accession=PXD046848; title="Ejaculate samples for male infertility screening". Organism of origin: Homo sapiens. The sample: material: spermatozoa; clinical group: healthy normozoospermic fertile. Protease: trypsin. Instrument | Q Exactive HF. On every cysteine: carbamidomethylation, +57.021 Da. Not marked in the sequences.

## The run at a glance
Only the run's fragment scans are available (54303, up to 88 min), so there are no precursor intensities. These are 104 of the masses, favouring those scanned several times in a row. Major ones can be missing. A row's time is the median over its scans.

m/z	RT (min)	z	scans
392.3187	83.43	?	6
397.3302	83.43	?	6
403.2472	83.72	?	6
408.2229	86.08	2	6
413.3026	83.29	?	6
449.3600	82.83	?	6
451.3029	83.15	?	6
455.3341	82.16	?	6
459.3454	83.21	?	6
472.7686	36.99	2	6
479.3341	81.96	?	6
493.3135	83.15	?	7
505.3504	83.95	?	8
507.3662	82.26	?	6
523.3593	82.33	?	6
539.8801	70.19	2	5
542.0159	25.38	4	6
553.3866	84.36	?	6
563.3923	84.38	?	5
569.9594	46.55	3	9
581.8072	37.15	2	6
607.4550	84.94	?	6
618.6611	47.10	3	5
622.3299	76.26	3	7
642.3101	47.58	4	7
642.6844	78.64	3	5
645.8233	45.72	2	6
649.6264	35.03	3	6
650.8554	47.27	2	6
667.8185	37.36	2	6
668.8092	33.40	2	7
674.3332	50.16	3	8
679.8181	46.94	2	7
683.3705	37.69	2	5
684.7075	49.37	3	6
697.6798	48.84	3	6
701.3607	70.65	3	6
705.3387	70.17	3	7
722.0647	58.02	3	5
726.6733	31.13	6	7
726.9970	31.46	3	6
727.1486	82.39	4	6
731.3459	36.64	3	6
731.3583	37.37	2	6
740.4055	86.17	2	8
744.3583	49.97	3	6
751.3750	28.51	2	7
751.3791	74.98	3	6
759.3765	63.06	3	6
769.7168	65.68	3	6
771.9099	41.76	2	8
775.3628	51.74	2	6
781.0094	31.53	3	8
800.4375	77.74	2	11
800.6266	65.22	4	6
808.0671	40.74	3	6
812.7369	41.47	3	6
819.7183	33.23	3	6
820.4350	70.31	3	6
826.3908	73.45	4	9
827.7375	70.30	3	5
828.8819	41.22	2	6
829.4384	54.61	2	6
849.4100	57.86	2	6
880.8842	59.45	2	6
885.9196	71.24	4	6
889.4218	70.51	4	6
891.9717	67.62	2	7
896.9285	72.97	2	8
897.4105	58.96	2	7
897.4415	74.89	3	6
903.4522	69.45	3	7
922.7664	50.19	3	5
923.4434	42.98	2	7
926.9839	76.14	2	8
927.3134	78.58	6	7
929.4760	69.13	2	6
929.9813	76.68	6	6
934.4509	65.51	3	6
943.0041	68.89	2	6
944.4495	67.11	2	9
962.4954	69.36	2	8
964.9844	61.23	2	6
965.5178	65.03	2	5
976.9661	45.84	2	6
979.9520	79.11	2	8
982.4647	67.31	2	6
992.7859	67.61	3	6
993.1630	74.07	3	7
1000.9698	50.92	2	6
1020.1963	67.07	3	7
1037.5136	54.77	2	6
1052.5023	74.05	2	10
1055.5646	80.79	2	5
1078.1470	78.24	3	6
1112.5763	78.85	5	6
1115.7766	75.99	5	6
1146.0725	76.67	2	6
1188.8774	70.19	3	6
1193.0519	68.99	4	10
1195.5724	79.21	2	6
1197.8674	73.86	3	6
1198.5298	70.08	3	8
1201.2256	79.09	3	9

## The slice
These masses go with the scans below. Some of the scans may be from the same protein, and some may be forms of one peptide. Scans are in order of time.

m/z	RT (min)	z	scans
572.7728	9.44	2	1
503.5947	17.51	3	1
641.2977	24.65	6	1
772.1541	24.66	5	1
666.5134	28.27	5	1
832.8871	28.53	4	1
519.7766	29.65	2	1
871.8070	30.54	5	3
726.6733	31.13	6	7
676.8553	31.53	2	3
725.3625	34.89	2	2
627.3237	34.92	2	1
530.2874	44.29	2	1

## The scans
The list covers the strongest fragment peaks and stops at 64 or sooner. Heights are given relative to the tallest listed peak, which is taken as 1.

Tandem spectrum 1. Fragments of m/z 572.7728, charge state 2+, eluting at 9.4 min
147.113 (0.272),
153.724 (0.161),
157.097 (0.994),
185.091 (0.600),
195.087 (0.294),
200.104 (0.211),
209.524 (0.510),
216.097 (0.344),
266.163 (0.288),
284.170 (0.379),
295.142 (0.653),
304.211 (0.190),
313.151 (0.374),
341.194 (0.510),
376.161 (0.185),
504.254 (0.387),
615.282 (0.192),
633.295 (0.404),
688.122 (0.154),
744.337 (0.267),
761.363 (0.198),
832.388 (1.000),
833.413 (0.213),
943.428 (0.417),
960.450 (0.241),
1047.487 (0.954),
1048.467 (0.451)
Putative peptide: PSQAQEYGHK
Estimated confidence: secure, 99%
Fragment annotation: y(1) +K = 147.11; y(2) +H = 284.17; y(3) +G = 341.19; y(4) +Y = 504.25; y(5) +E = 633.30; y(6) +Q = 761.36; y(7) +A = 832.39; y(8) +Q = 960.45; y(9) +S = 1047.49; b(2) +PS = 185.09; b(3) +Q = 313.15; y(2)-18 = 266.16; y(5)-18 = 615.28; y(6)-17 = 744.34; y(8)-17 = 943.43; b(3)-18 = 295.14; a(2) = 157.10; internal GH = 195.09; internal QA = 200.10; internal SQ = 216.10

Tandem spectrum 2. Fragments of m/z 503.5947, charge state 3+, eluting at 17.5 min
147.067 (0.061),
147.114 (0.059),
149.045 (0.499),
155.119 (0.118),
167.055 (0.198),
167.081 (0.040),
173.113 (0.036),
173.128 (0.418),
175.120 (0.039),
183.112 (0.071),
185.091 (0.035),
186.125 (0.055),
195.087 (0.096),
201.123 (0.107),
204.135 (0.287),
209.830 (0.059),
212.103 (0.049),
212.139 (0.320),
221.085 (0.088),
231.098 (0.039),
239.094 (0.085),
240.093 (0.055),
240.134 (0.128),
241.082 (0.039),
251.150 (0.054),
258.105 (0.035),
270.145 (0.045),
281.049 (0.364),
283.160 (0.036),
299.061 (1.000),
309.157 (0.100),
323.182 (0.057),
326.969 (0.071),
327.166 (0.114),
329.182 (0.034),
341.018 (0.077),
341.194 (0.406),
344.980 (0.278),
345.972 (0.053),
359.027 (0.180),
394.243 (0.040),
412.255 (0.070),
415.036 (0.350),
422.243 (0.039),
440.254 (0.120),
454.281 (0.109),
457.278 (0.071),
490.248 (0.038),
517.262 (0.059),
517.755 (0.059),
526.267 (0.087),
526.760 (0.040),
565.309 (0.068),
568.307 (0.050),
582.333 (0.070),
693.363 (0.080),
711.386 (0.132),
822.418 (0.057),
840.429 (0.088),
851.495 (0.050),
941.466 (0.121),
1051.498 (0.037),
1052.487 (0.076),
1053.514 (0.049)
Putative peptide: GSIS[Dehydrated]IQTEEQIHGK
Estimated confidence: uncertain, 55%
Alternatives: GS[Dehydrated]ISIQTEEQIHGK (outside chance, 30%)
Fragment annotation, taking the likeliest candidate: y(1) +K = 147.11; y(2) +G = 204.14; y(3) +H = 341.19; y(4) +I = 454.28; y(5) +Q = 582.33; y(6) +E = 711.39; y(7) +E = 840.43; y(8) +T = 941.47; b(4) = 327.17; b(5) +I = 440.25; b(6) +Q = 568.31; y(2)-18 = 186.13; y(3)-18 = 323.18; y(5)-17 = 565.31; y(5)-17^2 = 283.16; y(6)-18 = 693.36; y(7)-18 = 822.42; y(9)-18 = 1051.50; y(9)-17 = 1052.49; y(9)-18^2 = 526.27; y(9)-17^2 = 526.76; b(3)-18 = 240.13; b(4)-18 = 309.16; b(5)-18 = 422.24; a(5) = 412.26; internal SIS[Dehydrated] = 270.15

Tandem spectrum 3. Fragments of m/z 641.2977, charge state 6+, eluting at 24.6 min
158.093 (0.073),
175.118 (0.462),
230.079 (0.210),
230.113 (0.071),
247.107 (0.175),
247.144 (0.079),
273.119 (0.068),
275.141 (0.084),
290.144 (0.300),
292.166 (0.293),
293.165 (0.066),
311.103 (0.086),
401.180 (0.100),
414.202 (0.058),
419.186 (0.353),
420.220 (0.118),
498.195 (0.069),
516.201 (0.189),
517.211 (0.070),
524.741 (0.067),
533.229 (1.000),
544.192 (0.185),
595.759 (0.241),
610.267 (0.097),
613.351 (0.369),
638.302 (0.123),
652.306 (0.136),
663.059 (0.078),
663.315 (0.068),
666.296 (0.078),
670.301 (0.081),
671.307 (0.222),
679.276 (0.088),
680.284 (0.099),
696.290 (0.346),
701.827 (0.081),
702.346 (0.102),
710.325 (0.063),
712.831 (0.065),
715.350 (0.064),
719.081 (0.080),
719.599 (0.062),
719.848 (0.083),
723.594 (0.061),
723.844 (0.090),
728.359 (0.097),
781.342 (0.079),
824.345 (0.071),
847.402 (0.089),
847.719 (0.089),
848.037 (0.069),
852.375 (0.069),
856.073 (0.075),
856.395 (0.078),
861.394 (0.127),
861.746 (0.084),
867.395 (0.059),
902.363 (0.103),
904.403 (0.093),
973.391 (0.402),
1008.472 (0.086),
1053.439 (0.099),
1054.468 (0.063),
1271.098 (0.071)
Putative peptide: YKQESSESHNIVITEHEVAQDDHLTQQYNEDR
Estimated confidence: secure, 99%
Fragment annotation: y(1) +R = 175.12; y(2) +D = 290.14; y(3) +E = 419.19; y(4) +N = 533.23; y(5) +Y = 696.29; y(6) +Q = 824.35; y(8) +TQ = 1053.44; b(2) +YK = 292.17; b(3) +Q = 420.22; b(4)^2 +E = 275.14; b(7) +SSE = 852.38; b(10)^2 +SHN = 595.76; b(11)^2 +I = 652.31; b(12)^2 +V = 701.83; b(17)^3 = 671.31; b(22)^3 = 847.40; y(1)-17 = 158.09; y(2)-17 = 273.12; y(3)-18 = 401.18; y(4)-17 = 516.20; y(5)-17 = 679.28; prec-18^6 = 638.30; internal TQ = 230.11

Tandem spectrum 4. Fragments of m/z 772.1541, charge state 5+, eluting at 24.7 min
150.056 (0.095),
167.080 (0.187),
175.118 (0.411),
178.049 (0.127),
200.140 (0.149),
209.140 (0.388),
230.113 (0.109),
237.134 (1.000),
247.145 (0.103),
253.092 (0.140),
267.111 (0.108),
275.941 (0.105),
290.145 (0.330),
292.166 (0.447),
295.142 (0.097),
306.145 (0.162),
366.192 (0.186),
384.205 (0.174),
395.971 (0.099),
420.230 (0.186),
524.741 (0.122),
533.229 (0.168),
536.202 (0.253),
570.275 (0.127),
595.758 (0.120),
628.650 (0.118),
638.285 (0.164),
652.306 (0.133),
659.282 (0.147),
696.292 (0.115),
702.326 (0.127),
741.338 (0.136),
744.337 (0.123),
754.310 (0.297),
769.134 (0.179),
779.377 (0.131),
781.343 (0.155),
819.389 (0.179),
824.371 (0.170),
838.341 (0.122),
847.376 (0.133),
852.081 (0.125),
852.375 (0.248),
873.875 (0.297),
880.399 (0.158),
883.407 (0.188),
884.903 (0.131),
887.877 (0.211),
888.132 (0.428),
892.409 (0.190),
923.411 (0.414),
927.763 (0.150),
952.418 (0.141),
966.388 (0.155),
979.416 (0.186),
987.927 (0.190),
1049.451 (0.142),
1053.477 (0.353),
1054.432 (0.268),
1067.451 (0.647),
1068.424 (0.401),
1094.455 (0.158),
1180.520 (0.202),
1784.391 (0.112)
Putative peptide: not identified

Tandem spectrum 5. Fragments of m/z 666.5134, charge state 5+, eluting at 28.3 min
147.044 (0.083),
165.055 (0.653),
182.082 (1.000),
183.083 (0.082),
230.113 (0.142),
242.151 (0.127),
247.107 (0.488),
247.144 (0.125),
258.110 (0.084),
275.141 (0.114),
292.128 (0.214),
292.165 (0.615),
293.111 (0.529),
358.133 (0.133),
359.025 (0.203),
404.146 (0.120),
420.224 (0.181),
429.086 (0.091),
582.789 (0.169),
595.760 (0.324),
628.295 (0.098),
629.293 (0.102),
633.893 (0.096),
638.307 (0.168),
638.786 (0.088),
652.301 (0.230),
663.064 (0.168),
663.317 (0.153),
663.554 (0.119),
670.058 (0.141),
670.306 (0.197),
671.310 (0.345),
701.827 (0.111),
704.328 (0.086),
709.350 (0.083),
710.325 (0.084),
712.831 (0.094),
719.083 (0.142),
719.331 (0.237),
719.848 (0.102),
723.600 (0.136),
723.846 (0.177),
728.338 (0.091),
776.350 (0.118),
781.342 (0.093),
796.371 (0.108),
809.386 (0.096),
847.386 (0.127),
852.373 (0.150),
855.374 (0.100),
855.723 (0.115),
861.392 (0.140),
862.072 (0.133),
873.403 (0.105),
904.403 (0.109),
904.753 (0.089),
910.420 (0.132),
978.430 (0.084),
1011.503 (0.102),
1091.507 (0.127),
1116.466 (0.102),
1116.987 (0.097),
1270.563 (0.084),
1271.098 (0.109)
Compared with scan 3, this peptide measures about 514.21 Da lighter. The peaks in common include that scan's b(3), b(4)^2, b(7), b(10)^2, b(11)^2, b(12)^2, b(17)^3 and b(22)^3. Moved by the same mass: scan 3's y(5) to 182.08 (y(1) here).
Putative peptide: YKQESSESHNIVITEHEVAQDDHLTQQY
Estimated confidence: secure, 99%
Fragment annotation: y(1) +Y = 182.08; y(7) = 904.40; y(27)^5 = 633.89; b(2) +YK = 292.17; b(3) +Q = 420.22; b(4)^2 +E = 275.14; b(7) +SSE = 852.37; b(10)^2 +SHN = 595.76; b(11)^2 +I = 652.30; b(12)^2 +V = 701.83; b(16)^3 = 628.30; b(17)^3 +E = 671.31; b(18)^3 +V = 704.33; b(19)^2 +A = 1091.51; b(22)^2 +QDD = 1270.56; b(22)^3 = 847.39; y(2)-18 = 292.13; y(2)-17 = 293.11

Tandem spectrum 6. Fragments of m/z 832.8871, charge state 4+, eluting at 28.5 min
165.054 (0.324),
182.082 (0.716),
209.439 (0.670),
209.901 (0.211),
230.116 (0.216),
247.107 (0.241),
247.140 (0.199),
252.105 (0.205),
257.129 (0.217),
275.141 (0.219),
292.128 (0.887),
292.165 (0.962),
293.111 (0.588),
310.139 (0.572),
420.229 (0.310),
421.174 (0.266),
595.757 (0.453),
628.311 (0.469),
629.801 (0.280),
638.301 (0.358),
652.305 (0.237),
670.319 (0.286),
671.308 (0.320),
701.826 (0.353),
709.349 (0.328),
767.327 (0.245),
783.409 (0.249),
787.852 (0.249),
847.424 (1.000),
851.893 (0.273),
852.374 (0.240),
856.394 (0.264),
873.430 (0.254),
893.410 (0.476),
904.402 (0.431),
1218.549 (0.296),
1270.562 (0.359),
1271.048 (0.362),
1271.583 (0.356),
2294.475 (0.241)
The same neutral mass as scan 5, in a different charge state and at about the same time. The peaks in common include that scan's b(7), b(10)^2, b(11)^2, b(12)^2, b(17)^3, b(22)^2, y(1) and y(7).
Putative peptide: YKQESSESHNIVITEHEVAQDDHLTQQY
Estimated confidence: secure, 99%
Fragment annotation: y(1) +Y = 182.08; y(2) +Q = 310.14; y(7) = 904.40; y(10) +AQD = 1218.55; b(2) +YK = 292.17; b(3) +Q = 420.23; b(4)^2 +E = 275.14; b(7) +SSE = 852.37; b(10)^2 +SHN = 595.76; b(11)^2 +I = 652.31; b(12)^2 +V = 701.83; b(15)^2 +ITE = 873.43; b(16)^3 +H = 628.31; b(17)^3 +E = 671.31; b(22)^2 = 1270.56; y(2)-18 = 292.13; y(2)-17 = 293.11; y(3)-17 = 421.17

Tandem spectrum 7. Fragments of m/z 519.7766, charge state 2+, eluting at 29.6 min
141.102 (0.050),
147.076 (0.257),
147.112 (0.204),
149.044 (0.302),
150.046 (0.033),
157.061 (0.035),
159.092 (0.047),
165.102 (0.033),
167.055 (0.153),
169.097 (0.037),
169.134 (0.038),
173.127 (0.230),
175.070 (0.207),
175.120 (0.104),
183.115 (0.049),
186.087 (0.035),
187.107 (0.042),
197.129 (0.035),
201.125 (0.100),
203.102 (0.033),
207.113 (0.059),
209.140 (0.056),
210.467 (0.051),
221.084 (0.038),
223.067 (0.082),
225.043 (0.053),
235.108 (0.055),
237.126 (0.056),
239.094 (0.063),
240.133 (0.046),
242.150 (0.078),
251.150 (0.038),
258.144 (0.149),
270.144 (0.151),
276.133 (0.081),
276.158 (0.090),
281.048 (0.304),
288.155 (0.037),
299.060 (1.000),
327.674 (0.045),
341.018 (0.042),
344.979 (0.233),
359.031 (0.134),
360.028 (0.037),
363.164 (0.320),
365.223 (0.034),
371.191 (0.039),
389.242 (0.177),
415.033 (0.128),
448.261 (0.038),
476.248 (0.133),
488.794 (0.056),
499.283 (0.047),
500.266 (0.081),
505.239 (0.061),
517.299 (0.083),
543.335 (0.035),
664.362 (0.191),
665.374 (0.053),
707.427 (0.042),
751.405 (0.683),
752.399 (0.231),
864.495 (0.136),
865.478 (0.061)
Putative peptide: SSISFQIEK
Estimated confidence: secure, 99%
Fragment annotation: y(1) +K = 147.11; y(2) +E = 276.16; y(3) +I = 389.24; y(4) +Q = 517.30; y(5) +F = 664.36; y(6) +S = 751.41; y(7) +I = 864.50; b(2) +SS = 175.07; b(3) +I = 288.16; y(2)-18 = 258.14; y(4)-18 = 499.28; y(4)-17 = 500.27; b(2)-18 = 157.06; b(3)-18 = 270.14; a(2) = 147.08; internal SFQ = 363.16; internal QIE = 371.19; internal ISFQ = 476.25

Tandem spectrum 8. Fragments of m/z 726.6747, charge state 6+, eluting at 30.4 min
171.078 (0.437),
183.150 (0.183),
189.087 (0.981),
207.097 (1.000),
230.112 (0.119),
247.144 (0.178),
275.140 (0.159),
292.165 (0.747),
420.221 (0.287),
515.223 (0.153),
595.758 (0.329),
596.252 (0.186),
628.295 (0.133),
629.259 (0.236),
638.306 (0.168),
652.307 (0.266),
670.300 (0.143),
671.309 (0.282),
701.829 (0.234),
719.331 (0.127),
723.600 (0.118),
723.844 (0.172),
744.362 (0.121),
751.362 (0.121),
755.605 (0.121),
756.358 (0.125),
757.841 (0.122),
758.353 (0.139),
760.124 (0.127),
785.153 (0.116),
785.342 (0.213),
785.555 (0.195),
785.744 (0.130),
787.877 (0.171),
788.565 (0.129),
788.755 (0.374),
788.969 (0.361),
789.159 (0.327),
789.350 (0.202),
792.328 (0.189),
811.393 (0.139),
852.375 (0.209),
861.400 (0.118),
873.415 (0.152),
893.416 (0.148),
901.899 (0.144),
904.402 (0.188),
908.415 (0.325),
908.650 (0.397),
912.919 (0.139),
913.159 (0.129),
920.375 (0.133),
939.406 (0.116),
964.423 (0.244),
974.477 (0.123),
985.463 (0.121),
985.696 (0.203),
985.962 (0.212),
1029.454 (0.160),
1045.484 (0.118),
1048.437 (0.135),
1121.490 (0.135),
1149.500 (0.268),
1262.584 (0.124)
Relative to scan 3, this peptide measures about 512.26 Da heavier. Shared peaks include that scan's b(2), b(3), b(4)^2, b(7), b(10)^2, b(11)^2, b(12)^2 and b(17)^3. Shifted by that mass: scan 3's y(4) to 1045.48 (y(9) here).
Putative peptide: YKQESSESHNIVITEHEVAQDDHLTQQYNEDRNPIST
Estimated confidence: probable, 90%
Fragment annotation: y(2) +ST = 207.10; y(9) = 1045.48; b(2) +YK = 292.17; b(3) +Q = 420.22; b(4)^2 +E = 275.14; b(7) +SSE = 852.38; b(8) +S = 939.41; b(10)^2 +HN = 595.76; b(11)^2 +I = 652.31; b(12)^2 +V = 701.83; b(15)^2 +ITE = 873.42; b(16)^3 +H = 628.30; b(17)^3 +E = 671.31; y(2)-18 = 189.09; prec-17^6 = 723.84; internal NEDR = 515.22

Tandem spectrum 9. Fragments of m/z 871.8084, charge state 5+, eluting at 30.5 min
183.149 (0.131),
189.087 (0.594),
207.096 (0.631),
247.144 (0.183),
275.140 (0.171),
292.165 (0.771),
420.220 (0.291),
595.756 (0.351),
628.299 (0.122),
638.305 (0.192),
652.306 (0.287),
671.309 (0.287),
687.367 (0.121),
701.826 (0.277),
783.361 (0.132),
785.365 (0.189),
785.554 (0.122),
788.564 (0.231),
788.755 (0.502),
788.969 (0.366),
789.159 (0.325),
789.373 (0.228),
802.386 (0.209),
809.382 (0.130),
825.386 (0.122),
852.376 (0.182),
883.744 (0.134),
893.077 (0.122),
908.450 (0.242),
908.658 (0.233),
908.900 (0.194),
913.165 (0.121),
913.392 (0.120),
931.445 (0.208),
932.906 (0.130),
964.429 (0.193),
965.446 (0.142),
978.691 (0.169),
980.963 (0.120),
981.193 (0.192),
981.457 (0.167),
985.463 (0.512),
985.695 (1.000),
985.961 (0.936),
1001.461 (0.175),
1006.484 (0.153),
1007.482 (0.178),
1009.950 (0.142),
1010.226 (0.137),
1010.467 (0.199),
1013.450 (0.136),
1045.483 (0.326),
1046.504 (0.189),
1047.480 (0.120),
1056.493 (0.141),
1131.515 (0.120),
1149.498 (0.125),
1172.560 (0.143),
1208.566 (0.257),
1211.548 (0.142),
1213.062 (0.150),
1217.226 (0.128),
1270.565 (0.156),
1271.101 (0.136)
The same neutral mass as scan 8, in a different charge state and at about the same time. The peaks in common include scan 8's b(7), b(10)^2, b(11)^2, b(12)^2, b(16)^3, b(17)^3, y(2) and y(9).
Putative peptide: YKQESSESHNIVITEHEVAQDDHLTQQYNEDRNPIST
Estimated confidence: secure, 99%
Fragment annotation: y(2) +ST = 207.10; y(6) = 687.37; y(8) +ED = 931.45; y(9) +N = 1045.48; y(10) +Y = 1208.57; y(13)^2 +TQQ = 783.36; y(15)^2 +HL = 908.45; y(20)^2 = 1172.56; y(31)^3 = 1211.55; b(2) +YK = 292.17; b(3) +Q = 420.22; b(4)^2 +E = 275.14; b(7) +SSE = 852.38; b(10)^2 +SHN = 595.76; b(11)^2 +I = 652.31; b(12)^2 +V = 701.83; b(16)^3 = 628.30; b(17)^2 +E = 1006.48; b(17)^3 = 671.31; b(21)^2 = 1213.06; b(22)^2 +D = 1270.57; b(23)^3 +H = 893.08; y(2)-18 = 189.09; y(7)-17 = 785.37; b(18)-17^2 = 1047.48

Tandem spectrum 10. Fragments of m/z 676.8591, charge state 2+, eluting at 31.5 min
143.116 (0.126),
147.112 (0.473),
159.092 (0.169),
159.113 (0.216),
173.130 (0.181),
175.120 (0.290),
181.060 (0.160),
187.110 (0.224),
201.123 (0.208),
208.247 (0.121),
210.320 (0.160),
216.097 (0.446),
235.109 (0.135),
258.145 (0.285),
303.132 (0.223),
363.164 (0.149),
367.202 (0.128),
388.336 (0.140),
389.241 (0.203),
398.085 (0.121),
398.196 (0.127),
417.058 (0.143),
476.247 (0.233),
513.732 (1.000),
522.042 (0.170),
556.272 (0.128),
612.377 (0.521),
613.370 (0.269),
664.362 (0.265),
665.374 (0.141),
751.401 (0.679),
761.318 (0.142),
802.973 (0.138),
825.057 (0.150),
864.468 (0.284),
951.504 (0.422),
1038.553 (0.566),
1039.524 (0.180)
Against scan 7, this peptide measures about 314.16 Da heavier. Recurring here: that scan's y(1), y(3), y(5) and y(6).
Putative peptide: VSQSSISFQIEK
Estimated confidence: secure, 99%
Fragment annotation: y(1) +K = 147.11; y(3) +IE = 389.24; y(5) +FQ = 664.36; y(6) +S = 751.40; y(7) +I = 864.47; y(8) +S = 951.50; y(9) +S = 1038.55; b(2) +VS = 187.11; y(2)-18 = 258.15; y(6)-18^2 = 367.20; a(2) = 159.11; internal SQS = 303.13; internal SFQ = 363.16; internal ISFQ = 476.25

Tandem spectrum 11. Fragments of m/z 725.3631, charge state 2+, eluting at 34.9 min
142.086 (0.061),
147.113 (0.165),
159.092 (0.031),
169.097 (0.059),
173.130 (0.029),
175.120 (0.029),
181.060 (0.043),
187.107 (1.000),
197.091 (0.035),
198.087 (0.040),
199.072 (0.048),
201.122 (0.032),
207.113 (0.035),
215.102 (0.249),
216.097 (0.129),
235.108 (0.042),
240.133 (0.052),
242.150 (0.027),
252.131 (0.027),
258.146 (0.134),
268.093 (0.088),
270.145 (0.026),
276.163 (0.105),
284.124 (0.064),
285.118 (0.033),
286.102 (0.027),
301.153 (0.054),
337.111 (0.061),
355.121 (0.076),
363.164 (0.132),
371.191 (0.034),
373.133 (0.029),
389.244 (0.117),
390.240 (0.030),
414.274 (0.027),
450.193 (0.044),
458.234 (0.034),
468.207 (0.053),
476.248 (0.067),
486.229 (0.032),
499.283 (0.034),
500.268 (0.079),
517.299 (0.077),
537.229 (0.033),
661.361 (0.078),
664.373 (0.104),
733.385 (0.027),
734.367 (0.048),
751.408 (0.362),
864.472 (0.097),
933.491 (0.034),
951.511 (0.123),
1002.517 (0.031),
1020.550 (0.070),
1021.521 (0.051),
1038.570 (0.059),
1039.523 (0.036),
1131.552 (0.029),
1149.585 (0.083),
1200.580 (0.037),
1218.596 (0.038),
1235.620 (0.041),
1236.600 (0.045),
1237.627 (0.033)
Relative to scan 10, the neutral mass is about 97.01 Da heavier. The peaks in common include scan 10's y(1), y(3), y(5), y(6), y(7) and y(8).
Putative peptide: DVSQS[Dehydrated]SISFQIEK
Estimated confidence: uncertain, 60%
Alternatives: DVS[Dehydrated]QSSISFQIEK (outside chance, 30%)
Fragment annotation, taking the likeliest candidate: y(1) +K = 147.11; y(3) +IE = 389.24; y(4) +Q = 517.30; y(5) +F = 664.37; y(6) +S = 751.41; y(7) +I = 864.47; y(8) +S = 951.51; y(9) +S[Dehydrated] = 1020.55; y(11) +SQ = 1235.62; b(2) +DV = 215.10; y(2)-18 = 258.15; y(4)-18 = 499.28; y(4)-17 = 500.27; y(6)-18 = 733.39; y(6)-17 = 734.37; y(8)-18 = 933.49; y(9)-18 = 1002.52; y(10)-17 = 1131.55; y(11)-17 = 1218.60; b(2)-18 = 197.09; b(3)-18 = 284.12; a(2) = 187.11; internal SI-28 = 173.13; internal QS[Dehydrated] = 198.09; internal SI = 201.12; internal SF-28 = 207.11; internal SQ = 216.10; internal SF = 235.11; internal QI = 242.15; internal S[Dehydrated]SI = 270.15; internal SQS[Dehydrated] = 285.12; internal SFQ = 363.16; internal QIE = 371.19; internal ISFQ = 476.25

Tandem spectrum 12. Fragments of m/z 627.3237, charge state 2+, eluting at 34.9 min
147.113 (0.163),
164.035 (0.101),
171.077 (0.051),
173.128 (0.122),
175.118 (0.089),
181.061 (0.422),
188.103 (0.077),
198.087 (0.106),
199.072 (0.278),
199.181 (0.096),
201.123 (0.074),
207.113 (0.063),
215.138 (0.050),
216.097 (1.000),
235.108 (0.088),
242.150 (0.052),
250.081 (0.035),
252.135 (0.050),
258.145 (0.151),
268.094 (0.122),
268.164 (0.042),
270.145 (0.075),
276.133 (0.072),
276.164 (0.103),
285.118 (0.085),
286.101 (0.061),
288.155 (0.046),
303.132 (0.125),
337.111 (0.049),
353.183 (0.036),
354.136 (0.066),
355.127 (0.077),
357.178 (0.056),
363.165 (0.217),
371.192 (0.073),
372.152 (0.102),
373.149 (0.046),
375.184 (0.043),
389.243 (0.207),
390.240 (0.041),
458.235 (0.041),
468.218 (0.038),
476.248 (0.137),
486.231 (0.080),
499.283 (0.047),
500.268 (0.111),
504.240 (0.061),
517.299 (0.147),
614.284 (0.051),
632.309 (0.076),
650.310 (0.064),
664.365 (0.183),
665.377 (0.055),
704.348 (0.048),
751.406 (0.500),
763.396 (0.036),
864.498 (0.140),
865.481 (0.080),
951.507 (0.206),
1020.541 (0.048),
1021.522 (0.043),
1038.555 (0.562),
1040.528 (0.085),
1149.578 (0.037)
Against scan 10, the neutral mass is about 99.07 Da lighter. Recurring here: that scan's y(1), y(3), y(5), y(6), y(8) and y(9).
Putative peptide: SQSSISFQIEK
Estimated confidence: secure, 99%
Fragment annotation: y(1) +K = 147.11; y(3) +IE = 389.24; y(4) +Q = 517.30; y(5) +F = 664.37; y(6) +S = 751.41; y(7) +I = 864.50; y(8) +S = 951.51; y(9) +S = 1038.56; b(2) +SQ = 216.10; b(3) +S = 303.13; y(2)-18 = 258.15; y(4)-18 = 499.28; y(4)-17 = 500.27; y(9)-18 = 1020.54; y(9)-17 = 1021.52; y(10)-17 = 1149.58; b(2)-18 = 198.09; b(2)-17 = 199.07; b(3)-18 = 285.12; b(3)-17 = 286.10; b(4)-18 = 372.15; a(2) = 188.10; internal SI-28 = 173.13; internal SI = 201.12; internal SF-28 = 207.11; internal SF = 235.11; internal QI = 242.15; internal SSI-18 = 270.15; internal FQ = 276.13; internal SSI = 288.16; internal QIE-18 = 353.18; internal SFQ = 363.17; internal QIE = 371.19

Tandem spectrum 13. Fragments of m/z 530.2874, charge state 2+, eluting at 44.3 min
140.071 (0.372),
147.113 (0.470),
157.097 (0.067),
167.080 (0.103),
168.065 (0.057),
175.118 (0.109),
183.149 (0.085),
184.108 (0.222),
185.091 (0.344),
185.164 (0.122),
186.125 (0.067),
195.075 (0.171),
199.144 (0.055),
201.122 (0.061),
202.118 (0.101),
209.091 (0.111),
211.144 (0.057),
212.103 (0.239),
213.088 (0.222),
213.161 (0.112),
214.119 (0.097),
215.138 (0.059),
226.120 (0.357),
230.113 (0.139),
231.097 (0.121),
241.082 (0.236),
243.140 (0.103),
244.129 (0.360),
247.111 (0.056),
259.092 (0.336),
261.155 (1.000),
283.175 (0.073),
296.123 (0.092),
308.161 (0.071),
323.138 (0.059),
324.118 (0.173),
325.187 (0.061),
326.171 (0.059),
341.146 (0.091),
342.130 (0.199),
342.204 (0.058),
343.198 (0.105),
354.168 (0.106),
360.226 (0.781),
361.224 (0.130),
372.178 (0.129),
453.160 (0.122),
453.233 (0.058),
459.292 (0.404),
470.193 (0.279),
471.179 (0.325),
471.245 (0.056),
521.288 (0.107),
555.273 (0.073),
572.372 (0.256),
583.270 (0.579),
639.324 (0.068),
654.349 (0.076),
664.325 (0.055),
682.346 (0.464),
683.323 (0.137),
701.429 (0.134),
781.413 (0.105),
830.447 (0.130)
Putative peptide: QTEELVVNK
Estimated confidence: secure, 99%
Fragment annotation: y(1) +K = 147.11; y(2) +N = 261.16; y(3) +V = 360.23; y(4) +V = 459.29; y(5) +L = 572.37; y(6) +E = 701.43; y(7) +E = 830.45; b(2) +QT = 230.11; y(2)-17 = 244.13; y(3)-17 = 343.20; y(6)-18^2 = 342.20; b(2)-18 = 212.10; b(2)-17 = 213.09; b(3)-18 = 341.15; b(3)-17 = 342.13; b(4)-18 = 470.19; b(4)-17 = 471.18; b(5)-18 = 583.27; b(6)-18 = 682.35; b(6)-17 = 683.32; b(7)-18 = 781.41; a(2) = 202.12; prec-18^2 = 521.29; internal LV-28 = 185.16; internal VN-28 = 186.13; internal VV = 199.14; internal LV = 213.16; internal VN = 214.12; internal TE = 231.10; internal EE-18 = 241.08; internal EE = 259.09; internal EEL-18 = 354.17; internal EEL = 372.18; internal EELV = 471.25

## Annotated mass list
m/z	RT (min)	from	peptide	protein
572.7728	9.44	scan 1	PSQAQEYGHK	SEMG2
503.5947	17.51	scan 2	GSIS[Dehydrated]IQTEEQIHGK (site uncertain)	SEMG2
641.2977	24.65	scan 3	YKQESSESHNIVITEHEVAQDDHLTQQYNEDR	SEMG2
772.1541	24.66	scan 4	unknown	-
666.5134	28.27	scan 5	YKQESSESHNIVITEHEVAQDDHLTQQY	SEMG2
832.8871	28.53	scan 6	YKQESSESHNIVITEHEVAQDDHLTQQY	SEMG2
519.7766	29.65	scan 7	SSISFQIEK	SEMG2
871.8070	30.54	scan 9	YKQESSESHNIVITEHEVAQDDHLTQQYNEDRNPIST	SEMG2
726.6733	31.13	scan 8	YKQESSESHNIVITEHEVAQDDHLTQQYNEDRNPIST	SEMG2
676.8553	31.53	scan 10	VSQSSISFQIEK	SEMG2
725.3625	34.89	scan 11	DVSQS[Dehydrated]SISFQIEK (site uncertain)	SEMG2
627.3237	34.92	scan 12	SQSSISFQIEK	SEMG2
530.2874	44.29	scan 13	QTEELVVNK	SEMG2

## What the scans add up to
- Scans 1, 2, 3, 5, 6, 7, 8, 9, 10, 11, 12 and 13: 10 peptides of Semenogelin-2 (SEMG2, Q02383). These scans cover residues 197-205, 372-385, 393-402, 488-500 and 546-582 of its 582 residues.